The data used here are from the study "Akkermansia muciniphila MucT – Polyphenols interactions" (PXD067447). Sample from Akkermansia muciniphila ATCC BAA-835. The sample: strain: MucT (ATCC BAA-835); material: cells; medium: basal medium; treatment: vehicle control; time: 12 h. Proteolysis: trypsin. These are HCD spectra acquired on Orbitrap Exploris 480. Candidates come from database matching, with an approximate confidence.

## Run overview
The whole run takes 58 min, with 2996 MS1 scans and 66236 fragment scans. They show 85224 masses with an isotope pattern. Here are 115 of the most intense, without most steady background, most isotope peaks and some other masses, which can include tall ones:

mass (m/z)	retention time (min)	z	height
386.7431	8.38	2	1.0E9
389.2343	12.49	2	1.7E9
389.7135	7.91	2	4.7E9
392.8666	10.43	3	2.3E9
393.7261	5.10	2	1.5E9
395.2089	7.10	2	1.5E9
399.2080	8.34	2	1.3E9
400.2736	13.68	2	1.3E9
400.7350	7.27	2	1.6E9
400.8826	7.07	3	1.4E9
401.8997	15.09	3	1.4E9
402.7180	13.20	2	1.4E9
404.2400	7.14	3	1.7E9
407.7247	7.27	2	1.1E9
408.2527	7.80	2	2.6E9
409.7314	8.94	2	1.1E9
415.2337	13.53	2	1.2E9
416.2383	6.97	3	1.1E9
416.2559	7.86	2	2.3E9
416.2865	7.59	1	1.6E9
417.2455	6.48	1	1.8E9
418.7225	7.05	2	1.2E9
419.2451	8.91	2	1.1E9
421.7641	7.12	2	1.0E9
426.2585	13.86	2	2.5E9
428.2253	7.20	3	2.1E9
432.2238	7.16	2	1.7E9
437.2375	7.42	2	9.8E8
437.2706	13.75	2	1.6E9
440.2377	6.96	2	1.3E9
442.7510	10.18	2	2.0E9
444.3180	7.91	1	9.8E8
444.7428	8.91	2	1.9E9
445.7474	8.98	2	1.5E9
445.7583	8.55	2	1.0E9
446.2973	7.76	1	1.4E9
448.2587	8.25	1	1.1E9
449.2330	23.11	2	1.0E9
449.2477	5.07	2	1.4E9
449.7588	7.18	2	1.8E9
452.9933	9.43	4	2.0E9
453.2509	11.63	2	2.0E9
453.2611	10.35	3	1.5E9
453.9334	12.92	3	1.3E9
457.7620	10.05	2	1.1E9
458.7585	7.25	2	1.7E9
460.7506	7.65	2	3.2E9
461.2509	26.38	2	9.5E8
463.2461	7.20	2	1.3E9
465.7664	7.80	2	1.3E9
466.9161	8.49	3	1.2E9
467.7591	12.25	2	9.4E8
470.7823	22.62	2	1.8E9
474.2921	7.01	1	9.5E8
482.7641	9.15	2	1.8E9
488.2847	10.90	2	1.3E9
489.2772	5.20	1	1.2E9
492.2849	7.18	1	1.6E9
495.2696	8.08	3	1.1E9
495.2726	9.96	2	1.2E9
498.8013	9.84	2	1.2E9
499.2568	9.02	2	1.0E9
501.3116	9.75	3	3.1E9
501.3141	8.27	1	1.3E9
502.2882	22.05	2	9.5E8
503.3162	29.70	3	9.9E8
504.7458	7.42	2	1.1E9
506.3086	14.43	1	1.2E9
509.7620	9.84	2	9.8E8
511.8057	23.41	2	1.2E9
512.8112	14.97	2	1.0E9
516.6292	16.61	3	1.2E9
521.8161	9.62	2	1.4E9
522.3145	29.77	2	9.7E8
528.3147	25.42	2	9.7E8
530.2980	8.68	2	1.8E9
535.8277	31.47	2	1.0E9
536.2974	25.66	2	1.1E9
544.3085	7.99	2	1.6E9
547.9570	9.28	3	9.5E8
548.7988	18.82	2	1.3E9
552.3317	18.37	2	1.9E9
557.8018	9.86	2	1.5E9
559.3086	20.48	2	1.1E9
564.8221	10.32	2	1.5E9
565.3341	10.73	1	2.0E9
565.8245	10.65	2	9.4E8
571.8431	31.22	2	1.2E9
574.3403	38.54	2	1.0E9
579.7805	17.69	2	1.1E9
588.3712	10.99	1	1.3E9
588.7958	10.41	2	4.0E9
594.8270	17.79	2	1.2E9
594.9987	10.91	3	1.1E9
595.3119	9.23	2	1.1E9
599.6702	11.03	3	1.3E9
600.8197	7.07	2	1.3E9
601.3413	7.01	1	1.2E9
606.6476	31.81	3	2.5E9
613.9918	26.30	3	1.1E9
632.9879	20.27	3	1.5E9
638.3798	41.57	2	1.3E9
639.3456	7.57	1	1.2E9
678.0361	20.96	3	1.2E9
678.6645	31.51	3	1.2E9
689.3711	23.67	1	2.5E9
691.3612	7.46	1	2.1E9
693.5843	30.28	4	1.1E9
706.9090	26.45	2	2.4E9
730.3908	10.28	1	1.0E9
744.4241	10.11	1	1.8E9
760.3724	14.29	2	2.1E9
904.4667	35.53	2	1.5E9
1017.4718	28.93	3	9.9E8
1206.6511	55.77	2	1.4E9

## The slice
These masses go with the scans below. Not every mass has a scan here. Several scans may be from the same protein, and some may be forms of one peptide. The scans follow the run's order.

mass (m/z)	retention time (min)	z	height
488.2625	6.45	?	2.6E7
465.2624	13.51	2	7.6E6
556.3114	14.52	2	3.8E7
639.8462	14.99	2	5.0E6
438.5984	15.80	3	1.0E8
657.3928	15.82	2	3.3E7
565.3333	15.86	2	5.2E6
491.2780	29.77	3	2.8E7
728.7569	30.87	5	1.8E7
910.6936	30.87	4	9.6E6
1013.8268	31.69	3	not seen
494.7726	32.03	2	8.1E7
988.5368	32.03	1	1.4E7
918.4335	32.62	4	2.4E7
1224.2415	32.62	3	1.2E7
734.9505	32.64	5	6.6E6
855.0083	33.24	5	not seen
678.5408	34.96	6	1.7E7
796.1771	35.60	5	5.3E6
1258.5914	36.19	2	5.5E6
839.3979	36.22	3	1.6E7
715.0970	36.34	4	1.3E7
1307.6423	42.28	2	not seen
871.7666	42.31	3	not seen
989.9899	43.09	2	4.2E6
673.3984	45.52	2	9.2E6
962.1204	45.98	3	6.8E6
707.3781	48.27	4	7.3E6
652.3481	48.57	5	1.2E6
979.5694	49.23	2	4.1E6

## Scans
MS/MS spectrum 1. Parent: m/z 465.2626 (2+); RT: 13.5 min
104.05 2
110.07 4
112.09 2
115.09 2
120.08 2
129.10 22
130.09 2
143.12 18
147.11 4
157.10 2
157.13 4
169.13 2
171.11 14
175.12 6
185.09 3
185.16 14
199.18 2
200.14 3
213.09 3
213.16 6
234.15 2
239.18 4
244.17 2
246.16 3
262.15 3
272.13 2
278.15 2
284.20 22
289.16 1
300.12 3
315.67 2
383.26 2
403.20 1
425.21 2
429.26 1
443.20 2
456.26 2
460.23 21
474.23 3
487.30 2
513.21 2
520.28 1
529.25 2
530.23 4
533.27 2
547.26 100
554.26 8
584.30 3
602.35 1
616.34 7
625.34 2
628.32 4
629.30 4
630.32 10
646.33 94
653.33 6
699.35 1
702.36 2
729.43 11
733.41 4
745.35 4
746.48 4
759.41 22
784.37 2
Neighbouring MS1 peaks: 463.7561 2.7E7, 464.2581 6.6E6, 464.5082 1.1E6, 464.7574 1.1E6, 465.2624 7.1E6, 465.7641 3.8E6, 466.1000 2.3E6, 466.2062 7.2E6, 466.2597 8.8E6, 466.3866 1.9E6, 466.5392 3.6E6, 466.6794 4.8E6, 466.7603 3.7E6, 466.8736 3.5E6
Identified fragments: 175.12 (y1) | 289.16 (y2) | 403.20 (y3) | 460.23 (y4) | 547.26 (y5) | 646.33 (y6) | 759.41 (y7) | 171.11 (b2) | 284.20 (b3) | 383.26 (b4) | 272.13 (y2-NH3) | 443.20 (y4-NH3) | 529.25 (y5-H2O) | 530.23 (y5-NH3) | 628.32 (y6-H2O) | 629.30 (y6-NH3) | 143.12 (a2) | 456.26 (prec-H2O 2+) | 185.16 (int IV-CO) | 213.16 (int IV) | 112.09 (immonium R-NH3)
Proposed peptides:
  GLIVSGNNR (50%)
  GIIVSGNNR (50%)
The sequence fits with Ile and with Leu.

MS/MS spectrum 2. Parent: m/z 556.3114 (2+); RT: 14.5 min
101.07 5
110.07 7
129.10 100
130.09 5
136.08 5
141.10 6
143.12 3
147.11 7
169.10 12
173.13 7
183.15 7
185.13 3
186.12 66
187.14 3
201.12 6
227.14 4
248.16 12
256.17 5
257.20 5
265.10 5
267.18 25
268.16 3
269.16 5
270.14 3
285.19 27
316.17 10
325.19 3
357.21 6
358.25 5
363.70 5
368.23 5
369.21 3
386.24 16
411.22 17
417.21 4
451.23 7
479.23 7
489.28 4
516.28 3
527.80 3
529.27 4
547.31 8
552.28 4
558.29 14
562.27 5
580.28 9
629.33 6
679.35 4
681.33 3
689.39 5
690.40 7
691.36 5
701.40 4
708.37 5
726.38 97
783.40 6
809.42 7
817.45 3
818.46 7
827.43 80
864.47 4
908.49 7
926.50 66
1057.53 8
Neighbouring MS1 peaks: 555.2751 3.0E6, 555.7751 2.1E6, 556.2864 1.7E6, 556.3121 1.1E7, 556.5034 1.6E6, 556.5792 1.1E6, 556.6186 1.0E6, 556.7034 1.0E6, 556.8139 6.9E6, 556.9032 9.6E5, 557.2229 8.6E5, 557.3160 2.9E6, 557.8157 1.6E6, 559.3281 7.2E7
Identified fragments: 147.11 (y1) | 248.16 (y2) | 411.22 (y3) | 558.29 (y4) | 629.33 (y5) | 726.38 (y6) | 363.70 (y6 2+) | 827.43 (y7) | 926.50 (y8) | 527.80 (y9 2+) | 186.12 (b2) | 285.19 (b3) | 386.24 (b4) | 701.40 (b7) | 864.47 (b8) | 129.10 (y1-H2O) | 130.09 (y1-NH3) | 708.37 (y6-H2O) | 809.42 (y7-H2O) | 908.49 (y8-H2O) | 169.10 (b2-NH3) | 267.18 (b3-H2O) | 368.23 (b4-H2O) | 369.21 (b4-NH3) | 257.20 (a3) | 547.31 (prec-H2O 2+) | 173.13 (int VT-CO) | 201.12 (int VT) | 270.14 (int TPA) | 316.17 (int PAF) | 417.21 (int TPAF) | 479.23 (int PAFY) | 580.28 (int PAFYT) | 136.08 (immonium Y)
Proposed peptides:
  GKVTPAFYTK (99%)

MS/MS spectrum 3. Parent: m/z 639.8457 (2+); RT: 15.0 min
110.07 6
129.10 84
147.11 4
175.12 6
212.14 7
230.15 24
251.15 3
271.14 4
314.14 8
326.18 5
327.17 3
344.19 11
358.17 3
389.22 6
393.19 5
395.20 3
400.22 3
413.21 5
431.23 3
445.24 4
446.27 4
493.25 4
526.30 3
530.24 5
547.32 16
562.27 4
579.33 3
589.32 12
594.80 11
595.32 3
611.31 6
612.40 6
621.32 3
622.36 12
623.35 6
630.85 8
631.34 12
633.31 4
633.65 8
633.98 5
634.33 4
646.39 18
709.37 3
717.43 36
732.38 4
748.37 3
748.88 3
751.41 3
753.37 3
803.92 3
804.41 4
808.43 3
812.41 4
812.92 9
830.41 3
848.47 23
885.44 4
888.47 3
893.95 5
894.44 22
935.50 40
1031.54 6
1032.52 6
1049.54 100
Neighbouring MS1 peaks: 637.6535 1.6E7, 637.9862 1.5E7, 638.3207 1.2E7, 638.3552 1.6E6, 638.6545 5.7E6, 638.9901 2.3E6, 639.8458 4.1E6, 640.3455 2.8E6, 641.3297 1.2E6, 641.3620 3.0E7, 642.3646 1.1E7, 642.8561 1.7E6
Identified fragments: 175.12 (y1) | 446.27 (y4) | 547.32 (y5) | 646.39 (y6) | 717.43 (y7) | 848.47 (y8) | 935.50 (y9) | 1049.54 (y10) | 589.32 (y11 2+) | 230.15 (b2) | 344.19 (b3) | 431.23 (b4) | 562.27 (b5) | 633.31 (b6) | 1031.54 (y10-H2O) | 1032.52 (y10-NH3) | 212.14 (b2-H2O) | 326.18 (b3-H2O) | 327.17 (b3-NH3) | 413.21 (b4-H2O) | 358.17 (b7-NH3 2+) | 630.85 (prec-H2O 2+) | 631.34 (prec-NH3 2+)
Proposed peptides:
  TKNSMAVTALSR (99%)

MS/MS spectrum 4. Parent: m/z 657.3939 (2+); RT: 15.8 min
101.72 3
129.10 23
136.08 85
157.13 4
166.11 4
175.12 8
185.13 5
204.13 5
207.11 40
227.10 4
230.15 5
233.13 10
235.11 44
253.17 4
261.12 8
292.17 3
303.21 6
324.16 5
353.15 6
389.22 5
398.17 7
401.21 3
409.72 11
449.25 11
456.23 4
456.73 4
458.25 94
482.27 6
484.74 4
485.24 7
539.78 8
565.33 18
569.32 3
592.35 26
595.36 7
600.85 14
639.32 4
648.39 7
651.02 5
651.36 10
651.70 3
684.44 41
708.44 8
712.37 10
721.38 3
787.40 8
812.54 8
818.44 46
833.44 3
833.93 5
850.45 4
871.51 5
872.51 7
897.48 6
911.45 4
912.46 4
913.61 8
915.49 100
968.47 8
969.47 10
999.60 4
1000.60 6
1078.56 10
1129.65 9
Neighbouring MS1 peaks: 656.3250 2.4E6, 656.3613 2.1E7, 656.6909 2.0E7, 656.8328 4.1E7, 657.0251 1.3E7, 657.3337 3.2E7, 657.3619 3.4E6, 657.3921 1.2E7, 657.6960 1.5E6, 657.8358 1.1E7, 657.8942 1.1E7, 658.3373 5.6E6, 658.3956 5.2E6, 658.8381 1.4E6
Identified fragments: 175.12 (y1) | 684.44 (y6) | 812.54 (y7) | 1129.65 (y10) | 565.33 (y10 2+) | 600.85 (y11 2+) | 185.13 (b2) | 401.21 (b4) | 592.35 (y11-NH3 2+) | 157.13 (a2) | 648.39 (prec-H2O 2+)
Proposed peptides:
  IASETKPLVISR (99%)
Likely co-fragmented peptide: LRPDLIYKGPMNHEKR [z=3] - 303.21 (y2) | 482.27 (b4) | 595.36 (b5) | 708.44 (b6) | 871.51 (b7) | 911.45 (y7) | 968.47 (y8) | 999.60 (b8)

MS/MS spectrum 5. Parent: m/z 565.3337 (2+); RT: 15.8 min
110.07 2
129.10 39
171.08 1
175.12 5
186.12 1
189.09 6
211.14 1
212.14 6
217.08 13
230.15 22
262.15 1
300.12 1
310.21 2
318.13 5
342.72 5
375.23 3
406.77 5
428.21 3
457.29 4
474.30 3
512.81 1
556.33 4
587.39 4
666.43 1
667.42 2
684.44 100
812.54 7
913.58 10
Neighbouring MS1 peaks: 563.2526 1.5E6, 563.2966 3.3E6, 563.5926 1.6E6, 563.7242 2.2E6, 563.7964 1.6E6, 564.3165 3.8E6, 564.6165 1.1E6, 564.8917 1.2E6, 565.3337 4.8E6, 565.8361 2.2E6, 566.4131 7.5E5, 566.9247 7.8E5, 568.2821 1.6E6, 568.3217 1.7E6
Against scan 4, the neutral mass is about 184.12 Da lighter. The peaks in common include scan 4's y1, y6 and y7. Moved by the same mass: scan 4's b4 to 217.08 (b2 here).
Identified fragments: 175.12 (y1) | 262.15 (y2) | 375.23 (y3) | 474.30 (y4) | 587.39 (y5) | 684.44 (y6) | 342.72 (y6 2+) | 812.54 (y7) | 406.77 (y7 2+) | 913.58 (y8) | 457.29 (y8 2+) | 217.08 (b2) | 318.13 (b3) | 666.43 (y6-H2O) | 667.42 (y6-NH3) | 512.81 (y9-H2O 2+) | 300.12 (b3-H2O) | 428.21 (b4-H2O) | 189.09 (a2) | 556.33 (prec-H2O 2+) | 211.14 (int PL) | 212.14 (int TK-H2O) | 230.15 (int TK) | 310.21 (int PLV)
Proposed peptides:
  SETKPLVISR (99%)

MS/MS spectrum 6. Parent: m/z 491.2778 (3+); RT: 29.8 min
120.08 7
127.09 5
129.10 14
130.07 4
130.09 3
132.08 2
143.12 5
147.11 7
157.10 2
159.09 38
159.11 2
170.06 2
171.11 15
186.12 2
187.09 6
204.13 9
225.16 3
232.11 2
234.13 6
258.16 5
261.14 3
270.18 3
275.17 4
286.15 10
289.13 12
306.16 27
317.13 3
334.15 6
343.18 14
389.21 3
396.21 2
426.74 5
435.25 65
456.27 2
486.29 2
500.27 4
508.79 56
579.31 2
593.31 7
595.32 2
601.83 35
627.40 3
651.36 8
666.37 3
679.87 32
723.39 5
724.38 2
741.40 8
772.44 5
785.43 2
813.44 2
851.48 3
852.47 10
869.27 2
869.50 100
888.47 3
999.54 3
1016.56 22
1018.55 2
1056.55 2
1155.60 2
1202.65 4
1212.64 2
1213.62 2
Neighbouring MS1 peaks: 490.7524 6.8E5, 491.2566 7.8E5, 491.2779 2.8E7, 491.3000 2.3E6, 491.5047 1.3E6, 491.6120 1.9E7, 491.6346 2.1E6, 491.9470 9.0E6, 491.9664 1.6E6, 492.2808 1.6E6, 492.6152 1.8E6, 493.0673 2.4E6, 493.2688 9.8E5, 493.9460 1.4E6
Identified fragments: 147.11 (y1) | 204.13 (y2) | 275.17 (y3) | 389.21 (y4) | 772.44 (y7) | 869.50 (y8) | 435.25 (y8 2+) | 1016.56 (y9) | 508.79 (y9 2+) | 1202.65 (y10) | 601.83 (y10 2+) | 651.36 (y11 2+) | 679.87 (y12 2+) | 171.11 (b2) | 270.18 (b3) | 129.10 (y1-H2O) | 130.09 (y1-NH3) | 186.12 (y2-H2O) | 852.47 (y8-NH3) | 426.74 (y8-NH3 2+) | 999.54 (y9-NH3) | 500.27 (y9-NH3 2+) | 593.31 (y10-NH3 2+) | 143.12 (a2) | 157.10 (int GV) | 258.16 (int VW-CO) | 286.15 (int VW) | 306.16 (int WF-CO) | 334.15 (int WF) | 343.18 (int GVW) | 666.37 (int PNRINA) | 120.08 (immonium F) | 159.09 (immonium W)
Proposed peptides:
  LGVWFPNRINAGK (99%)

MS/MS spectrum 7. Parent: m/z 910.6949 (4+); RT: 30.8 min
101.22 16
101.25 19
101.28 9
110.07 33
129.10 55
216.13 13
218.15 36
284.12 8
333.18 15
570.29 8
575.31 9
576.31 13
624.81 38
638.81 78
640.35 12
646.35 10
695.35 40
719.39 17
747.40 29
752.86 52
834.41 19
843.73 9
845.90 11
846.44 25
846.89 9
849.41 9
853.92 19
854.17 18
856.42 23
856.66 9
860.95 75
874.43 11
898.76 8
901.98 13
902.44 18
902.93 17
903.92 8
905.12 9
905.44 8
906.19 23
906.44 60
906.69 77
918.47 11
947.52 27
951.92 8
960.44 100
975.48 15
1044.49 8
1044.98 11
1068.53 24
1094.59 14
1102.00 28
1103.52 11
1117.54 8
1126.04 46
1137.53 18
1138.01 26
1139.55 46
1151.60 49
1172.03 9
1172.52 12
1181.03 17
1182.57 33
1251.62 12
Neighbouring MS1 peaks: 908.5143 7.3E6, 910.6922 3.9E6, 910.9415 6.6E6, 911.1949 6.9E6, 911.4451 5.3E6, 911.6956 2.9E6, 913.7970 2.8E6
Identified fragments: 218.15 (y2) | 333.18 (y3) | 575.31 (y5) | 646.35 (y6) | 747.40 (y7) | 947.52 (y9) | 1094.59 (y10) | 1151.60 (y11) | 576.31 (y11 2+) | 640.35 (y12 2+) | 719.39 (y14 2+) | 860.95 (y17 2+) | 918.47 (y18 2+) | 975.48 (y19 2+) | 1068.53 (y20 2+) | 1126.04 (y21 2+) | 1182.57 (y22 2+) | 834.41 (y23 3+) | 856.42 (b8) | 1139.55 (b10) | 638.81 (b11 2+) | 695.35 (b12 2+) | 752.86 (b13 2+) | 845.90 (b14 2+) | 902.93 (b15 2+) | 960.44 (b16 2+) | 1044.49 (b18 2+) | 1102.00 (b19 2+) | 1137.53 (b20 2+) | 1181.03 (b21 2+) | 129.10 (y1-H2O) | 951.92 (b16-NH3 2+) | 1172.03 (b21-H2O 2+) | 1172.52 (b21-NH3 2+) | 906.19 (prec-H2O 4+) | 906.44 (prec-NH3 4+) | 216.13 (int SK) | 284.12 (int DPA) | 570.29 (int PADASK) | 110.07 (immonium H) | 906.69 (prec-NH3 4+ M+1)
Proposed peptides:
  LDESRAPSPWHIDWNDPADASKGFTVTANKDAK (99%)

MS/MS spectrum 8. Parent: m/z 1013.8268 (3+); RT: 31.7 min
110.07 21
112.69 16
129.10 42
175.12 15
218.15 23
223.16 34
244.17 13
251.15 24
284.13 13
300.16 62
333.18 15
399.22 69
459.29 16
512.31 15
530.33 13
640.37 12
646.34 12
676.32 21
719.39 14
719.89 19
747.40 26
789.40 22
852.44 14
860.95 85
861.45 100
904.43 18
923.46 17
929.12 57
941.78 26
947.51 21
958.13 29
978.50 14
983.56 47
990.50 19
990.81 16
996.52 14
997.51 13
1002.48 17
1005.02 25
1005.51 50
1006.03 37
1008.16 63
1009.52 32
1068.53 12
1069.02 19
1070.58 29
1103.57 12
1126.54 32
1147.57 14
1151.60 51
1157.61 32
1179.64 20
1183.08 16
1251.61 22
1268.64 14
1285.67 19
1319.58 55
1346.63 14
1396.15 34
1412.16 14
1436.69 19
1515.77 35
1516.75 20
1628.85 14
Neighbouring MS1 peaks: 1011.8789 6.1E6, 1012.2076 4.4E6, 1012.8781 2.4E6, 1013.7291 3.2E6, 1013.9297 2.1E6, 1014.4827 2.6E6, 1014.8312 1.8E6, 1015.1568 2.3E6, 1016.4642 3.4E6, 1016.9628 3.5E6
Against scan 7, this peptide measures about 600.29 Da lighter. Shared peaks include that scan's y2, y3, y7, y9, y11, y14 2+, y17 2+ and y20 2+.
Identified fragments: 218.15 (y2) | 333.18 (y3) | 747.40 (y7) | 947.51 (y9) | 1151.60 (y11) | 719.39 (y14 2+) | 860.95 (y17 2+) | 1068.53 (y20 2+) | 676.32 (b6) | 789.40 (b7) | 904.43 (b8) | 1319.58 (b11) | 129.10 (y1-H2O) | 284.13 (int DPA) | 110.07 (immonium H) | 719.89 (y14 2+ M+1) | 861.45 (y17 2+ M+1)
Proposed peptides:
  APSPWHIDWNDPADASKGFTVTANKDAK (90%)

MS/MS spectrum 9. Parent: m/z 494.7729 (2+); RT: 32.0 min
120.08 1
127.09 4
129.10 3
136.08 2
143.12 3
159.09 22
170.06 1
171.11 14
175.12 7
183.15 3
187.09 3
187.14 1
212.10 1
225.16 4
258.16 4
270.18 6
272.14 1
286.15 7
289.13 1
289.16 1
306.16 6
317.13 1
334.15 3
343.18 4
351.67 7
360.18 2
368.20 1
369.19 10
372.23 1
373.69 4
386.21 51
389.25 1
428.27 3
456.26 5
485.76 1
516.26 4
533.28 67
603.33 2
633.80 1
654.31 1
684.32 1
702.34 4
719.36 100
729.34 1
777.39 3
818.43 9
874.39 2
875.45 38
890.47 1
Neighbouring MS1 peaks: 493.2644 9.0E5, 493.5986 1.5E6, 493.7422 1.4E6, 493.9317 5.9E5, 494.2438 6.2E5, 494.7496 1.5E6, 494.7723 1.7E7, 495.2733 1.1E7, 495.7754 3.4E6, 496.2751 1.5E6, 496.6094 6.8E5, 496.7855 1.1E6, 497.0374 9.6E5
Relative to scan 6, this peptide measures about 483.28 Da lighter. Shared peaks include scan 6's b2 and b3. Moved by the same mass, divided by the ion's charge: that scan's y7 to 289.16 (y2 here), y8 to 386.21 (y3 here), y9 to 533.28 (y4 here), y10 to 719.36 (y5 here), y10 2+ to 360.18 (y5 2+ here).
Identified fragments: 175.12 (y1) | 289.16 (y2) | 386.21 (y3) | 533.28 (y4) | 719.36 (y5) | 360.18 (y5 2+) | 818.43 (y6) | 875.45 (y7) | 171.11 (b2) | 270.18 (b3) | 456.26 (b4) | 603.33 (b5) | 272.14 (y2-NH3) | 368.20 (y3-H2O) | 369.19 (y3-NH3) | 516.26 (y4-NH3) | 702.34 (y5-NH3) | 351.67 (y5-NH3 2+) | 143.12 (a2) | 428.27 (a4) | 485.76 (prec-H2O 2+) | 212.10 (int PN) | 258.16 (int VW-CO) | 286.15 (int VW) | 306.16 (int WF-CO) | 334.15 (int WF) | 343.18 (int GVW) | 120.08 (immonium F) | 159.09 (immonium W)
Proposed peptides:
  LGVWFPNR (99%)

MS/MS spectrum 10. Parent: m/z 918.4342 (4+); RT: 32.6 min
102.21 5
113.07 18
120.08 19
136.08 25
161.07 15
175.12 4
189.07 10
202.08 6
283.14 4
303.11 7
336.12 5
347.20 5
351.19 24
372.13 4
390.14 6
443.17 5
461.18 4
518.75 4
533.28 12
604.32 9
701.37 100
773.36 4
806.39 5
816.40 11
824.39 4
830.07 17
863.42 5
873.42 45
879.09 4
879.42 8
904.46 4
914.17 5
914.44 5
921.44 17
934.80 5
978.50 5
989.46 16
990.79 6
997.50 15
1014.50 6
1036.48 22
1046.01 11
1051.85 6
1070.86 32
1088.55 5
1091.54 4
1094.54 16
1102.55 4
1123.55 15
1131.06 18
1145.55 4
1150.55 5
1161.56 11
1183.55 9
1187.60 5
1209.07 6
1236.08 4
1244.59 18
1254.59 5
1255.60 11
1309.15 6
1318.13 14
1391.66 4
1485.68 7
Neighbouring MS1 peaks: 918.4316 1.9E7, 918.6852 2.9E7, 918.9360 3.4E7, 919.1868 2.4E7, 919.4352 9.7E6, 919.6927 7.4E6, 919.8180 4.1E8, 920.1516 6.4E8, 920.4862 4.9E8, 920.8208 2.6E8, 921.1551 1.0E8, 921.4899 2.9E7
Identified fragments: 175.12 (y1) | 347.20 (y3) | 533.28 (y4) | 604.32 (y5) | 701.37 (y6) | 351.19 (y6 2+) | 816.40 (y7) | 873.42 (y8) | 1036.48 (y9) | 518.75 (y9 2+) | 1183.55 (y10) | 1254.59 (y11) | 863.42 (y15 2+) | 989.46 (y17 2+) | 1046.01 (y18 2+) | 1102.55 (y19 2+) | 1131.06 (y20 2+) | 1187.60 (y21 2+) | 1309.15 (y23 2+) | 934.80 (y25 3+) | 978.50 (y26 3+) | 997.50 (y27 3+) | 1051.85 (y28 3+) | 1070.86 (y29 3+) | 1094.54 (y30 3+) | 1123.55 (y31 3+) | 1161.56 (y32 3+) | 189.07 (b2) | 303.11 (b3) | 390.14 (b4) | 461.18 (b5) | 773.36 (b22 3+) | 1209.07 (b23 2+) | 806.39 (b23 3+) | 1244.59 (b24 2+) | 830.07 (b24 3+) | 1318.13 (b25 2+) | 879.09 (b25 3+) | 1485.68 (b28 2+) | 990.79 (b28 3+) | 372.13 (b4-H2O) | 443.17 (b5-H2O) | 1236.08 (b24-NH3 2+) | 161.07 (a2) | 914.17 (prec-NH3 4+) | 202.08 (int NS) | 336.12 (int YGD) | 120.08 (immonium F) | 136.08 (immonium Y)
Proposed peptides:
  GMNSAGYGMGKDQLGLIHDRDTVAFYGDPAWTAR (99%)

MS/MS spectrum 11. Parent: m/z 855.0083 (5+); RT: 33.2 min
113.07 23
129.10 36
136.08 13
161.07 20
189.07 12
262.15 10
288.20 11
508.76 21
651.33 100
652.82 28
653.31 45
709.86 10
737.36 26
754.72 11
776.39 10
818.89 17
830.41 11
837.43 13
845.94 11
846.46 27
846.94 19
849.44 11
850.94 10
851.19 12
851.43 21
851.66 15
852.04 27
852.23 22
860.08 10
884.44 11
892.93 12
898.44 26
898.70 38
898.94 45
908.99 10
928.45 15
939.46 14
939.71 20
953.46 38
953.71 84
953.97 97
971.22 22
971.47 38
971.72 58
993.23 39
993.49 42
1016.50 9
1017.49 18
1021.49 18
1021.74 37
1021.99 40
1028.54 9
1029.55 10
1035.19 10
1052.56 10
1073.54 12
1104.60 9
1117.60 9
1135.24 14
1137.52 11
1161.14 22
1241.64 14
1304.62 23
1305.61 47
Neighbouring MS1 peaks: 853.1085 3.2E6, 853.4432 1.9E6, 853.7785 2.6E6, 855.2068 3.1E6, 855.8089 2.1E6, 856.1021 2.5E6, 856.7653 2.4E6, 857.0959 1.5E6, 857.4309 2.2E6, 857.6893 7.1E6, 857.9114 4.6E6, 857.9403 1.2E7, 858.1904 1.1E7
Compared with scan 10, this peptide measures about 600.30 Da heavier. Shared peaks include scan 10's b2. Moved by the same mass, divided by the ion's charge: that scan's y6 2+ to 651.33 (y11 2+ here), y9 2+ to 818.89 (y14 2+ here).
Identified fragments: 262.15 (y2) | 651.33 (y11 2+) | 737.36 (y13 2+) | 818.89 (y14 2+) | 860.08 (y22 3+) | 189.07 (b2) | 161.07 (a2) | 136.08 (immonium Y)
Proposed peptides:
  GMNSAGYGMGKDQLGLIHDRDTVAFYGDPAWTARLDESR (60%)

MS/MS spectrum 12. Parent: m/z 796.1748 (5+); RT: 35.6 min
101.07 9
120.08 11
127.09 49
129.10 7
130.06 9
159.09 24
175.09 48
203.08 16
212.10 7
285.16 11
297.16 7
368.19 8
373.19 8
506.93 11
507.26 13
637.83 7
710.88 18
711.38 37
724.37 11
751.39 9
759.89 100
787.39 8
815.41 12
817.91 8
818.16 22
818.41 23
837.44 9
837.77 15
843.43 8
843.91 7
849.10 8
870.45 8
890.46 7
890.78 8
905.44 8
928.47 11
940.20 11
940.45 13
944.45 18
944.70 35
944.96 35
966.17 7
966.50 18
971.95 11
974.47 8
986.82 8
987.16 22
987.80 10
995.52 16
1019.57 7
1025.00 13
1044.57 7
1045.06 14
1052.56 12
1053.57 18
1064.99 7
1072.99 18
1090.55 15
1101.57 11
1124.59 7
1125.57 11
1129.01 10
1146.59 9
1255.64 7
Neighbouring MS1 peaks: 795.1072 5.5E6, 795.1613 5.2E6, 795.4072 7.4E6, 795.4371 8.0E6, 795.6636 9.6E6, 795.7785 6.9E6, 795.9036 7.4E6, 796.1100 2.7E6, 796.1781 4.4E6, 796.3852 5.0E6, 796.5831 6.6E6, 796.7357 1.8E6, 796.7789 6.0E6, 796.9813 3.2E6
Identified fragments: 870.45 (y8) | 1146.59 (y10) | 637.83 (y11 2+) | 759.89 (y13 2+) | 506.93 (y13 3+) | 974.47 (y16 2+) | 1025.00 (y17 2+) | 203.08 (b2) | 1072.99 (b20 2+) | 129.10 (y1-H2O) | 724.37 (y7-NH3) | 966.50 (y9-NH3) | 751.39 (y13-NH3 2+) | 815.41 (y14-NH3 2+) | 175.09 (a2) | 373.19 (int QPF) | 101.07 (immonium Q) | 120.08 (immonium F) | 159.09 (immonium W) | 507.26 (y13 3+ M+1)
Proposed peptides:
  AMGTTNVDSSRFKDSMSITDWQPFQYLEQHGSKGK (60%)

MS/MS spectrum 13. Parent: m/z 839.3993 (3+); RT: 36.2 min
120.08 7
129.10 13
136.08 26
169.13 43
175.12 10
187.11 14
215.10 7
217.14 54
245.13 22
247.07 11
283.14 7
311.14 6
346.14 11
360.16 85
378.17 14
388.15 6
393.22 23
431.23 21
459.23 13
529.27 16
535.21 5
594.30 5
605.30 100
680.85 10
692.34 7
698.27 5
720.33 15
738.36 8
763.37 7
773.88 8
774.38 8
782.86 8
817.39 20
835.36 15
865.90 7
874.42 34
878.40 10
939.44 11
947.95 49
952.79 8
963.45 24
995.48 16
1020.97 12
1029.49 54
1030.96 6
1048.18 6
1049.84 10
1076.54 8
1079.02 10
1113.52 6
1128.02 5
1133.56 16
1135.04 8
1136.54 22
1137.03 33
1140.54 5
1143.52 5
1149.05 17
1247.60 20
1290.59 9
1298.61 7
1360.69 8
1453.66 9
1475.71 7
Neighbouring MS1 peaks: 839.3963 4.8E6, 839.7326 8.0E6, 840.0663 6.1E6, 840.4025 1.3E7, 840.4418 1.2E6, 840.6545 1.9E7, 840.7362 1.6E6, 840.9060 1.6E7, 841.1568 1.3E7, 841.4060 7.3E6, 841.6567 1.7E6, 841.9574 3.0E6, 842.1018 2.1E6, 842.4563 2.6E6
Identified fragments: 175.12 (y1) | 393.22 (y3) | 605.30 (y5) | 720.33 (y6) | 835.36 (y7) | 963.45 (y8) | 1076.54 (y9) | 1133.56 (y10) | 1247.60 (y11) | 1360.69 (y12) | 680.85 (y12 2+) | 1475.71 (y13) | 738.36 (y13 2+) | 773.88 (y14 2+) | 817.39 (y15 2+) | 874.42 (y16 2+) | 947.95 (y17 2+) | 1029.49 (y18 2+) | 1079.02 (y19 2+) | 1136.54 (y20 2+) | 245.13 (b2) | 360.16 (b3) | 459.23 (b4) | 865.90 (y16-NH3 2+) | 939.44 (y17-NH3 2+) | 1020.97 (y18-NH3 2+) | 1128.02 (y20-NH3 2+) | 217.14 (a2) | 431.23 (a4) | 187.11 (int DV-CO) | 215.10 (int DV) | 247.07 (int MD) | 283.14 (int YF-CO) | 311.14 (int YF) | 346.14 (int MDV) | 378.17 (int DVY) | 388.15 (int NSAD) | 120.08 (immonium F) | 136.08 (immonium Y) | 774.38 (y14 2+ M+1) | 1137.03 (y20 2+ M+1)
Proposed peptides:
  LMDVYFNSADINGIKDDPDFAR (99%)

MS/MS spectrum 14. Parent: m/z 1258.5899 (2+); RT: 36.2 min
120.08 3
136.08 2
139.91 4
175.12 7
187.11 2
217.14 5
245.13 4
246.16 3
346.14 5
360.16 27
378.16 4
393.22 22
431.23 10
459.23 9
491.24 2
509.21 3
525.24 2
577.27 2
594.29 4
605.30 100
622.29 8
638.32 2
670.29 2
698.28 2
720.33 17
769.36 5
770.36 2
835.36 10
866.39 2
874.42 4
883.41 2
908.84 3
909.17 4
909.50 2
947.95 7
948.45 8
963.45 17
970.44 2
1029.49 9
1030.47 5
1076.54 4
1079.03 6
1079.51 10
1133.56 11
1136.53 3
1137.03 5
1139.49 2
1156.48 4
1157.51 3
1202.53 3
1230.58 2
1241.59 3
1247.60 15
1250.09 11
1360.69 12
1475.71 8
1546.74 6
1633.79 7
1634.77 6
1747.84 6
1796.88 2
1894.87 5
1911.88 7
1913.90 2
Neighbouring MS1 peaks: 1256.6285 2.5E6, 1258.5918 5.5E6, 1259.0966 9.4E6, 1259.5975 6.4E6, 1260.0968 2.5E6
The same neutral mass as scan 13, in a different charge state and at about the same time. Recurring here: scan 13's y11, y12, y13, y16 2+, y17 2+, y18 2+, y19 2+ and y20 2+.
Identified fragments: 175.12 (y1) | 246.16 (y2) | 393.22 (y3) | 605.30 (y5) | 720.33 (y6) | 835.36 (y7) | 963.45 (y8) | 1076.54 (y9) | 1133.56 (y10) | 1247.60 (y11) | 1360.69 (y12) | 1475.71 (y13) | 1546.74 (y14) | 1633.79 (y15) | 1747.84 (y16) | 874.42 (y16 2+) | 1894.87 (y17) | 947.95 (y17 2+) | 1029.49 (y18 2+) | 1079.03 (y19 2+) | 1136.53 (y20 2+) | 245.13 (b2) | 360.16 (b3) | 459.23 (b4) | 622.29 (b5) | 769.36 (b6) | 883.41 (b7) | 970.44 (b8) | 1156.48 (b10) | 1911.88 (b17) | 1230.58 (y11-NH3) | 866.39 (b7-NH3) | 217.14 (a2) | 431.23 (a4) | 1250.09 (prec-NH3 2+) | 346.14 (int MDV) | 378.16 (int DVY) | 509.21 (int MDVY) | 525.24 (int DVYF) | 120.08 (immonium F) | 136.08 (immonium Y) | 948.45 (y17 2+ M+1) | 1137.03 (y20 2+ M+1)
Proposed peptides:
  LMDVYFNSADINGIKDDPDFAR (99%)

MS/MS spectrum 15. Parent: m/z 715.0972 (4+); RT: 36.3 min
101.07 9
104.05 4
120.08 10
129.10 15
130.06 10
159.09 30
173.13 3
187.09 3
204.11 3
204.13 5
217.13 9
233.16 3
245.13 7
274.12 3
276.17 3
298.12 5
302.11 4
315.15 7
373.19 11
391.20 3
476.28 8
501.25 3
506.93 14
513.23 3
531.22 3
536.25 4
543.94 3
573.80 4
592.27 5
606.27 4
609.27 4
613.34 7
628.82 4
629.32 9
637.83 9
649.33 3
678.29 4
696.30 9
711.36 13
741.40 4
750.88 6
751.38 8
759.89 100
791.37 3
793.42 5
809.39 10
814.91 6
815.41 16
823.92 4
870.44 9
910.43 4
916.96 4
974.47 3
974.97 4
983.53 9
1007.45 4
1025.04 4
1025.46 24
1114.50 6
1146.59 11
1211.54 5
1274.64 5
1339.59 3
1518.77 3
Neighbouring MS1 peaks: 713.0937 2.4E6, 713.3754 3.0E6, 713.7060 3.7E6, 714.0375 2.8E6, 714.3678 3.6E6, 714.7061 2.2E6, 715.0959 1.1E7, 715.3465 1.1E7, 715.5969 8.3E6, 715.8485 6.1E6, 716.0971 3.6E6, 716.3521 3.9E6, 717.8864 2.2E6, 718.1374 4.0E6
Identified fragments: 204.13 (y2) | 476.28 (y5) | 613.34 (y6) | 741.40 (y7) | 870.44 (y8) | 983.53 (y9) | 1146.59 (y10) | 573.80 (y10 2+) | 1274.64 (y11) | 637.83 (y11 2+) | 711.36 (y12 2+) | 1518.77 (y13) | 759.89 (y13 2+) | 506.93 (y13 3+) | 823.92 (y14 2+) | 916.96 (y15 2+) | 974.47 (y16 2+) | 276.17 (b2) | 391.20 (b3) | 609.27 (b5) | 696.30 (b6) | 809.39 (b7) | 910.43 (b8) | 1025.46 (b9) | 513.23 (b9 2+) | 1211.54 (b10) | 606.27 (b10 2+) | 1339.59 (b11) | 129.10 (y1-H2O) | 628.82 (y11-H2O 2+) | 629.32 (y11-NH3 2+) | 750.88 (y13-H2O 2+) | 751.38 (y13-NH3 2+) | 814.91 (y14-H2O 2+) | 815.41 (y14-NH3 2+) | 373.19 (b3-H2O) | 678.29 (b6-H2O) | 791.37 (b7-H2O) | 1007.45 (b9-H2O) | 1114.50 (b18-NH3 2+) | 217.13 (int PF-CO) | 245.13 (int PF) | 274.12 (int DW-CO) | 302.11 (int DW) | 315.15 (int WQ) | 531.22 (int TDWQ) | 536.25 (int PFQY) | 649.33 (int PFQYL) | 101.07 (immonium Q) | 104.05 (immonium M) | 120.08 (immonium F) | 159.09 (immonium W) | 974.97 (y16 2+ M+1)
Proposed peptides:
  FKDSMSITDWQPFQYLEQHGSKGK (99%)

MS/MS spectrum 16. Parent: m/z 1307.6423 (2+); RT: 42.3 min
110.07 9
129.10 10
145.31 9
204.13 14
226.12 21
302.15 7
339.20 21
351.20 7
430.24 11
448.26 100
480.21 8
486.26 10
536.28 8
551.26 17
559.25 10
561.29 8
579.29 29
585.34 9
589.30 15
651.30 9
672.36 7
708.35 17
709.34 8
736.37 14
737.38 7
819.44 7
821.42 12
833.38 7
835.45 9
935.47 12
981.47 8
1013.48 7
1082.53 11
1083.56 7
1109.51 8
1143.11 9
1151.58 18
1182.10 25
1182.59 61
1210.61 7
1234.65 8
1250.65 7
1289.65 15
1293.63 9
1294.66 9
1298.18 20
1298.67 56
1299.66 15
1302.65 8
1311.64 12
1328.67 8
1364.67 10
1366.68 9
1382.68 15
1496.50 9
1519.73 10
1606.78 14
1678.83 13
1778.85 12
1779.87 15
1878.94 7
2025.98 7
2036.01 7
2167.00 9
Identified fragments: 204.13 (y2) | 351.20 (y3) | 448.26 (y4) | 579.29 (y5) | 708.35 (y6) | 821.42 (y7) | 935.47 (y8) | 1082.53 (y9) | 1210.61 (y10) | 1311.64 (y11) | 1382.68 (y12) | 1519.73 (y13) | 1606.78 (y14) | 1778.85 (y16) | 1182.10 (y21 2+) | 589.30 (b5) | 736.37 (b6) | 835.45 (b7) | 1302.65 (b12) | 1678.83 (b15) | 129.10 (y1-H2O) | 430.24 (y4-H2O) | 1293.63 (y11-H2O) | 1364.67 (y12-H2O) | 226.12 (int PQ) | 339.20 (int PQL) | 585.34 (int PQLFV) | 110.07 (immonium H) | 1182.59 (y21 2+ M+1) | 1779.87 (y16 M+1)
Proposed peptides:
  YSPQLFVTASHATQFNLEMPFGK selected as M+1 (99%)

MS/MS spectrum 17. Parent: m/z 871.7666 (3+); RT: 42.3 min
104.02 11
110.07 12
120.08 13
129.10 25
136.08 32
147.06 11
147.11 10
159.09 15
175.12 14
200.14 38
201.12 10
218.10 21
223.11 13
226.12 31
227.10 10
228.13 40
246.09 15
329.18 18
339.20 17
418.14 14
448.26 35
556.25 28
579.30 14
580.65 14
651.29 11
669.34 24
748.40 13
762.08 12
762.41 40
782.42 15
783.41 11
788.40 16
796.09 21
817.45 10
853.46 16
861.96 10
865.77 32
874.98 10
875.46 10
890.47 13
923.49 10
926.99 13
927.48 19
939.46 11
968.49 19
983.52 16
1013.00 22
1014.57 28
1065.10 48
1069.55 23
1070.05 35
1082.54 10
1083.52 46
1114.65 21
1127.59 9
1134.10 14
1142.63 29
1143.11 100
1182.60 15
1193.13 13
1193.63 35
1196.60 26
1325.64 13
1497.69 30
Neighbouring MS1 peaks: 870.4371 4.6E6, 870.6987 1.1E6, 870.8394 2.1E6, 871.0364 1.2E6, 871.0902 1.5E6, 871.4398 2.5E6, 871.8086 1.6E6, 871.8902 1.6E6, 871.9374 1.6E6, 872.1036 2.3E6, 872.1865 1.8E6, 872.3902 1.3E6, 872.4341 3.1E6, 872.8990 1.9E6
Identified fragments: 147.11 (y1) | 448.26 (y4) | 579.30 (y5) | 1082.54 (y9) | 939.46 (y17 2+) | 1013.00 (y18 2+) | 1069.55 (y19 2+) | 788.40 (y21 3+) | 1083.52 (b19 2+) | 129.10 (y1-H2O) | 223.11 (a2) | 865.77 (prec-H2O 3+) | 339.20 (int PQL) | 110.07 (immonium H) | 120.08 (immonium F) | 136.08 (immonium Y) | 1070.05 (y19 2+ M+1)
Proposed peptides:
  YSPQLFVTASHATQFNLEMPFGK (90%)

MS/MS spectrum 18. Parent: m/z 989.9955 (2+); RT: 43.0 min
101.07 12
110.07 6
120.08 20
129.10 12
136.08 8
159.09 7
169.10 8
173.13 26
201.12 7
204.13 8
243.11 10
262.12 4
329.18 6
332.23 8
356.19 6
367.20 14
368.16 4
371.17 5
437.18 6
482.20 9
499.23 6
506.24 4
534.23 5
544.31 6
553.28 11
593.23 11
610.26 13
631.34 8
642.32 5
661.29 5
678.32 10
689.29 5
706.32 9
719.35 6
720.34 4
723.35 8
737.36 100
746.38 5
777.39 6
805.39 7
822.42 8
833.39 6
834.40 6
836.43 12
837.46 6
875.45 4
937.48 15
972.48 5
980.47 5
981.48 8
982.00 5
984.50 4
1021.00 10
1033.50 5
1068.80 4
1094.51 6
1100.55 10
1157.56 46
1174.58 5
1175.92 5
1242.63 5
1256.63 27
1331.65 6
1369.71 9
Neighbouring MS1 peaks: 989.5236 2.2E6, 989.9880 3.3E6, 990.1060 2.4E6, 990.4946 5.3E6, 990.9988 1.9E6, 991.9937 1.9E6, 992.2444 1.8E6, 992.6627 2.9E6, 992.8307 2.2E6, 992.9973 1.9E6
Identified fragments: 204.13 (y2) | 367.20 (y3) | 553.28 (y4) | 737.36 (y6) | 836.43 (y7) | 937.48 (y8) | 1100.55 (y9) | 1157.56 (y10) | 1256.63 (y11) | 1369.71 (y12) | 368.16 (b3) | 482.20 (b4) | 610.26 (b5) | 723.35 (b6) | 822.42 (b7) | 129.10 (y1-H2O) | 719.35 (y6-H2O) | 593.23 (b5-NH3) | 706.32 (b6-NH3) | 805.39 (b7-NH3) | 981.48 (prec-NH3 2+) | 173.13 (int TV-CO) | 201.12 (int TV) | 243.11 (int NQ) | 262.12 (int FN) | 356.19 (int NQL) | 371.17 (int PSW) | 534.23 (int PSWY) | 101.07 (immonium Q) | 120.08 (immonium F) | 136.08 (immonium Y) | 159.09 (immonium W)
Proposed peptides:
  YGFNQLVGYTVPSWYGK (90%)

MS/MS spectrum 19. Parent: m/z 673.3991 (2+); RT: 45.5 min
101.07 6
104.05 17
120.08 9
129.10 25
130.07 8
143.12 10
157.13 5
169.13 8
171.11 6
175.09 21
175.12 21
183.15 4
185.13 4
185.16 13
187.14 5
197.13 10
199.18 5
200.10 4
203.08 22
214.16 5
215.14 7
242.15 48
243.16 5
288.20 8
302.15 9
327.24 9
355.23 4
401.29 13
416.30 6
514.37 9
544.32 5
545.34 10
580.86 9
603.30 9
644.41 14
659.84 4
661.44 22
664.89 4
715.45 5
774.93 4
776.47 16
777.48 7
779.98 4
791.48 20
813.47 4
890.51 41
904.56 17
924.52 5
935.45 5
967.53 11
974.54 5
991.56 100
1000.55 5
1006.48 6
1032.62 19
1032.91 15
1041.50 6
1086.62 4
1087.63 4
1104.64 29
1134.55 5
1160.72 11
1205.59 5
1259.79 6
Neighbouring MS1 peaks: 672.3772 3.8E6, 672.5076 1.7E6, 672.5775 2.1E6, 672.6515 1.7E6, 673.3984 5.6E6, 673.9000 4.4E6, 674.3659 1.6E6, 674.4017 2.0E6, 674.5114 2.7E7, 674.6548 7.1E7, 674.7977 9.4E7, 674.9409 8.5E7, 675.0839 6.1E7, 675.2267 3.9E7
Identified fragments: 175.12 (y1) | 288.20 (y2) | 401.29 (y3) | 514.37 (y4) | 661.44 (y5) | 776.47 (y6) | 890.51 (y7) | 991.56 (y8) | 1104.64 (y9) | 242.15 (b3) | 355.23 (b4) | 644.41 (y5-NH3) | 1086.62 (y9-H2O) | 101.07 (a2) | 214.16 (a3) | 327.24 (a4) | 143.12 (int GL-CO) | 171.11 (int GL) | 187.14 (int LT-CO) | 197.13 (int LT-H2O) | 215.14 (int LT) | 120.08 (immonium F) | 1087.63 (y9-H2O M+1)
Proposed peptides:
  AGLLTNDFLLLR (99%)

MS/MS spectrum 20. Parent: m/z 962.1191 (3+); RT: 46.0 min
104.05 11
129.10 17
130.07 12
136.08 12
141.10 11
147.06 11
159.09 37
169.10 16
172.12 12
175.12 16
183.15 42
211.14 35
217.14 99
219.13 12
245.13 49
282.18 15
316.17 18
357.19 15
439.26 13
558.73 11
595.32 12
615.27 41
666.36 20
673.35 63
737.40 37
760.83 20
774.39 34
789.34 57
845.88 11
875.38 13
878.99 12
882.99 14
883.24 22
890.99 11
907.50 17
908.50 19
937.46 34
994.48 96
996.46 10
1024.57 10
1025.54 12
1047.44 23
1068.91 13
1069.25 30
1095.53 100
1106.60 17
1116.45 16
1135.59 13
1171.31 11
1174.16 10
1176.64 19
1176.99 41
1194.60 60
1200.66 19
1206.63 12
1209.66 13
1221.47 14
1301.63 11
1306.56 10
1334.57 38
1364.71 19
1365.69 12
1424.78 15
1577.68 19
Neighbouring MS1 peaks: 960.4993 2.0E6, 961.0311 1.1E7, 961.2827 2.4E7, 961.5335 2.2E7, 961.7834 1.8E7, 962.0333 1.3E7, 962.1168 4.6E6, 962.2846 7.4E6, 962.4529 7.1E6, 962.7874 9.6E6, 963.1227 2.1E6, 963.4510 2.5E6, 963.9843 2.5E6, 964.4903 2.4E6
Identified fragments: 175.12 (y1) | 673.35 (y6) | 774.39 (y7) | 937.46 (y8) | 994.48 (y9) | 1095.53 (y10) | 1194.60 (y11) | 1364.71 (y13) | 615.27 (b5) | 875.38 (b7) | 1047.44 (b9) | 1334.57 (b11) | 760.83 (b12 2+) | 1577.68 (b13) | 789.34 (b13 2+) | 845.88 (b14 2+) | 104.05 (immonium M) | 136.08 (immonium Y) | 159.09 (immonium W)
Proposed peptides:
  RLDDDPYGDC(pam)IWGIVTGYTPQAAMR (75%)

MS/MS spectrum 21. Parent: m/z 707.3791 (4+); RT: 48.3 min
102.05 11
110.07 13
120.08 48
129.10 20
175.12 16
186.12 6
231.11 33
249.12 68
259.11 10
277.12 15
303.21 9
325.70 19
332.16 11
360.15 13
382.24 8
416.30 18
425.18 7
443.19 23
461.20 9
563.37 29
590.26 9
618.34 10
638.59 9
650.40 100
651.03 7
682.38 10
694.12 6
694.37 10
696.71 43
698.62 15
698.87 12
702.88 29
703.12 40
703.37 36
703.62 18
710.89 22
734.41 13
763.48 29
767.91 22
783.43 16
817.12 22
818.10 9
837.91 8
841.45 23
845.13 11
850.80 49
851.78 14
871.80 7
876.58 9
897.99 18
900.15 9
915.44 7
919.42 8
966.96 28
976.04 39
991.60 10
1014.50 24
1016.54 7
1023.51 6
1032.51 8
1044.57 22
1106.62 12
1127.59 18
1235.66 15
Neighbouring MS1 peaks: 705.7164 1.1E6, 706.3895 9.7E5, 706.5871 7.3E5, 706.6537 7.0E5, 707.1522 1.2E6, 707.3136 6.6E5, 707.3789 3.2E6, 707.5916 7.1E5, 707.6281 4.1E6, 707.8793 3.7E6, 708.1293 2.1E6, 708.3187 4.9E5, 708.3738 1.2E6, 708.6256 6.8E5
Identified fragments: 175.12 (y1) | 303.21 (y2) | 416.30 (y3) | 563.37 (y4) | 650.40 (y5) | 325.70 (y5 2+) | 763.48 (y6) | 382.24 (y6 2+) | 991.60 (y8) | 1106.62 (y9) | 1235.66 (y10) | 618.34 (y10 2+) | 682.38 (y11 2+) | 710.89 (y12 2+) | 767.91 (y13 2+) | 841.45 (y14 2+) | 897.99 (y15 2+) | 976.04 (y17 2+) | 651.03 (y17 3+) | 1044.57 (y18 2+) | 696.71 (y18 3+) | 734.41 (y19 3+) | 783.43 (y20 3+) | 817.12 (y21 3+) | 850.80 (y22 3+) | 277.12 (b2) | 1032.51 (b9) | 259.11 (b2-H2O) | 360.15 (b3-H2O) | 461.20 (b4-H2O) | 915.44 (b8-H2O) | 1014.50 (b9-H2O) | 1127.59 (b10-H2O) | 966.96 (b17-H2O 2+) | 102.05 (a1) | 249.12 (a2) | 702.88 (prec-H2O 4+) | 703.12 (prec-NH3 4+) | 186.12 (int GK) | 110.07 (immonium H) | 120.08 (immonium F) | 703.37 (prec-NH3 4+ M+1)
Proposed peptides:
  EFTTFLHGVLFNGKEDDLLSFLKR (99%)

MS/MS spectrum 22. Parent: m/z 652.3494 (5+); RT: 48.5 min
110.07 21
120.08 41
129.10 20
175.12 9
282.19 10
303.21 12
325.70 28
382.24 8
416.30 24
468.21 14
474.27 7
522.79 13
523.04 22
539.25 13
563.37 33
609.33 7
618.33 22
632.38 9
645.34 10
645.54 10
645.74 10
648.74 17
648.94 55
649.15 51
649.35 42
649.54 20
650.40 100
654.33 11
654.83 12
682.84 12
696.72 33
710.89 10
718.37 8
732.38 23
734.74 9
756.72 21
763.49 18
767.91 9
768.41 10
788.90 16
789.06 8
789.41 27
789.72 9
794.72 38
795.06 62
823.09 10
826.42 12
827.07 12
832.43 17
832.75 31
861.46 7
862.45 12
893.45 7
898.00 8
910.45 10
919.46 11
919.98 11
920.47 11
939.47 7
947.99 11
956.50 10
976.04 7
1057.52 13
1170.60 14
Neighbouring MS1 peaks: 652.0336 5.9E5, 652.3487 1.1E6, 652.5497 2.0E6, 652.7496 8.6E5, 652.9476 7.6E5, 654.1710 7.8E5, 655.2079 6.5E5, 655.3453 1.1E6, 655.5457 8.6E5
Relative to scan 21, this peptide measures about 431.22 Da heavier. Shared peaks include that scan's y6, y6 2+, y10 2+, y12 2+, y13 2+, y15 2+, y17 2+ and y18 3+.
Identified fragments: 175.12 (y1) | 303.21 (y2) | 416.30 (y3) | 563.37 (y4) | 282.19 (y4 2+) | 650.40 (y5) | 325.70 (y5 2+) | 763.49 (y6) | 382.24 (y6 2+) | 618.33 (y10 2+) | 710.89 (y12 2+) | 474.27 (y12 3+) | 767.91 (y13 2+) | 898.00 (y15 2+) | 976.04 (y17 2+) | 696.72 (y18 3+) | 910.45 (b7) | 1057.52 (b8) | 1170.60 (b9) | 654.33 (b10 2+) | 682.84 (b11 2+) | 732.38 (b12 2+) | 862.45 (b14 2+) | 947.99 (b16 2+) | 794.72 (b20 3+) | 609.33 (y10-H2O 2+) | 939.47 (b16-NH3 2+) | 648.74 (prec-H2O 5+) | 648.94 (prec-NH3 5+) | 110.07 (immonium H) | 120.08 (immonium F) | 649.15 (prec-NH3 5+ M+1) | 649.35 (prec-NH3 5+ M+2) | 649.54 (prec-NH3 5+ M+3) | 654.83 (b10 2+ M+1) | 768.41 (y13 2+ M+1) | 795.06 (b20 3+ M+1)
Proposed peptides:
  QFREFTTFLHGVLFNGKEDDLLSFLKR (99%)

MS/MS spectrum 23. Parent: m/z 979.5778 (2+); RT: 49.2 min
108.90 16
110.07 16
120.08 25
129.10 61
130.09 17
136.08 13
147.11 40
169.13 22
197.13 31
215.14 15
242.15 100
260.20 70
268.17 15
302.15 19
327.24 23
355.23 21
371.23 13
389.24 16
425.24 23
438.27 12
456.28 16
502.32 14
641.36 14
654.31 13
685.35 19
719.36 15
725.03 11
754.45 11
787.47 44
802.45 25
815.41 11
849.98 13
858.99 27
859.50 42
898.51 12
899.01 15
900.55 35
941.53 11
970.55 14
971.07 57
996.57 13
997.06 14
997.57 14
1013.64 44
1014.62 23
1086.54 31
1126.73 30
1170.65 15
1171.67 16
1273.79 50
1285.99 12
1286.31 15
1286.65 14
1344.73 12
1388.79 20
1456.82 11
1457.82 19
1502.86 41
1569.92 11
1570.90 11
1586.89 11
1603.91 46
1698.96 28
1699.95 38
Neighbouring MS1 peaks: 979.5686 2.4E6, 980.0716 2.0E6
Compared with scan 19, this peptide measures about 612.36 Da heavier. Recurring here: scan 19's b3 and b4. Moved by the same mass: that scan's y1 to 787.47 (y6 here), y2 to 900.55 (y7 here), y3 to 1013.64 (y8 here), y4 to 1126.73 (y9 here), y5 to 1273.79 (y10 here).
Identified fragments: 147.11 (y1) | 260.20 (y2) | 389.24 (y3) | 502.32 (y4) | 787.47 (y6) | 900.55 (y7) | 1013.64 (y8) | 1126.73 (y9) | 1273.79 (y10) | 1388.79 (y11) | 1502.86 (y12) | 1603.91 (y13) | 802.45 (y13 2+) | 858.99 (y14 2+) | 242.15 (b3) | 355.23 (b4) | 456.28 (b5) | 685.35 (b7) | 1171.67 (b11) | 1456.82 (b13) | 1569.92 (b14) | 1698.96 (b15) | 849.98 (b15 2+) | 129.10 (y1-H2O) | 130.09 (y1-NH3) | 371.23 (y3-H2O) | 1586.89 (y13-NH3) | 1699.95 (y14-NH3) | 438.27 (b5-H2O) | 327.24 (a4) | 970.55 (prec-H2O 2+) | 971.07 (prec-NH3 2+) | 197.13 (int LT-H2O) | 215.14 (int LT) | 120.08 (immonium F) | 859.50 (y14 2+ M+1) | 1457.82 (b13 M+1)
Proposed peptides:
  AGLLTNDFLLLRELELK (90%)

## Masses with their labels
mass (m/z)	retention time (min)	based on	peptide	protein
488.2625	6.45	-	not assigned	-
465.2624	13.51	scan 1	GLIVSGNNR (I or L uncertain)	Peptidase M16 domain protein (B2UPD6)
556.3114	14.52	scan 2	GKVTPAFYTK	Peptidase M16 domain protein (B2UPD6)
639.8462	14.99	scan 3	TKNSMAVTALSR	Peptidase M16 domain protein (B2UPD6)
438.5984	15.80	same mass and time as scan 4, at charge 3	IASETKPLVISR	Peptidase M16 domain protein (B2UPD6)
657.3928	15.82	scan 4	IASETKPLVISR	Peptidase M16 domain protein (B2UPD6)
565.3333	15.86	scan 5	SETKPLVISR	Peptidase M16 domain protein (B2UPD6)
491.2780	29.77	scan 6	LGVWFPNRINAGK	Peptidase M16 domain protein (B2UPD6)
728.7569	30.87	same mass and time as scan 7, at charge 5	LDESRAPSPWHIDWNDPADASKGFTVTANKDAK	Peptidase M16 domain protein (B2UPD6)
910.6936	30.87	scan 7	LDESRAPSPWHIDWNDPADASKGFTVTANKDAK	Peptidase M16 domain protein (B2UPD6)
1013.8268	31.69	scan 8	APSPWHIDWNDPADASKGFTVTANKDAK	Peptidase M16 domain protein (B2UPD6)
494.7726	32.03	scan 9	LGVWFPNR	Peptidase M16 domain protein (B2UPD6)
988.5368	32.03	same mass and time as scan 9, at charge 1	LGVWFPNR	Peptidase M16 domain protein (B2UPD6)
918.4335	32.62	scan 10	GMNSAGYGMGKDQLGLIHDRDTVAFYGDPAWTAR	Peptidase M16 domain protein (B2UPD6)
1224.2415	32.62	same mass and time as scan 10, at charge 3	GMNSAGYGMGKDQLGLIHDRDTVAFYGDPAWTAR	Peptidase M16 domain protein (B2UPD6)
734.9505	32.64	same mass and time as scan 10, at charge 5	GMNSAGYGMGKDQLGLIHDRDTVAFYGDPAWTAR	Peptidase M16 domain protein (B2UPD6)
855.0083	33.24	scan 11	GMNSAGYGMGKDQLGLIHDRDTVAFYGDPAWTARLDESR (uncertain)	Peptidase M16 domain protein (B2UPD6), if the peptide is right
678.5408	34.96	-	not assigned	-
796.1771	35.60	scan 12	AMGTTNVDSSRFKDSMSITDWQPFQYLEQHGSKGK (uncertain)	Peptidase M16 domain protein (B2UPD6), if the peptide is right
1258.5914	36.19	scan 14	LMDVYFNSADINGIKDDPDFAR	Peptidase M16 domain protein (B2UPD6)
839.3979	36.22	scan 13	LMDVYFNSADINGIKDDPDFAR	Peptidase M16 domain protein (B2UPD6)
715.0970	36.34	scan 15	FKDSMSITDWQPFQYLEQHGSKGK	Peptidase M16 domain protein (B2UPD6)
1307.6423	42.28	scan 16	YSPQLFVTASHATQFNLEMPFGK selected as M+1	Peptidase M16 domain protein (B2UPD6)
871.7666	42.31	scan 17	YSPQLFVTASHATQFNLEMPFGK	Peptidase M16 domain protein (B2UPD6)
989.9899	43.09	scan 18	YGFNQLVGYTVPSWYGK	Peptidase M16 domain protein (B2UPD6)
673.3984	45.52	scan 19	AGLLTNDFLLLR	Peptidase M16 domain protein (B2UPD6)
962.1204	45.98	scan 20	RLDDDPYGDC(pam)IWGIVTGYTPQAAMR (uncertain)	Peptidase M16 domain protein (B2UPD6), if the peptide is right
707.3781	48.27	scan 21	EFTTFLHGVLFNGKEDDLLSFLKR	Peptidase M16 domain protein (B2UPD6)
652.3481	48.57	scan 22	QFREFTTFLHGVLFNGKEDDLLSFLKR	Peptidase M16 domain protein (B2UPD6)
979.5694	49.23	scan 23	AGLLTNDFLLLRELELK	Peptidase M16 domain protein (B2UPD6)

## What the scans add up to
- Scans 1, 2, 3, 4, 5, 6, 7, 8, 9, 10, 13, 14, 15, 16, 17, 18, 19, 21, 22 and 23: 18 peptides of Peptidase M16 domain protein (Amuc_0576, B2UPD6). These scans cover residues 1056-1067, 1079-1110, 1136-1167, 1175-1201, 1230-1258, 1298-1386, 1389-1401 and 1416-1432 of its 1442 residues. Scans 11, 12 and 20 may belong here too.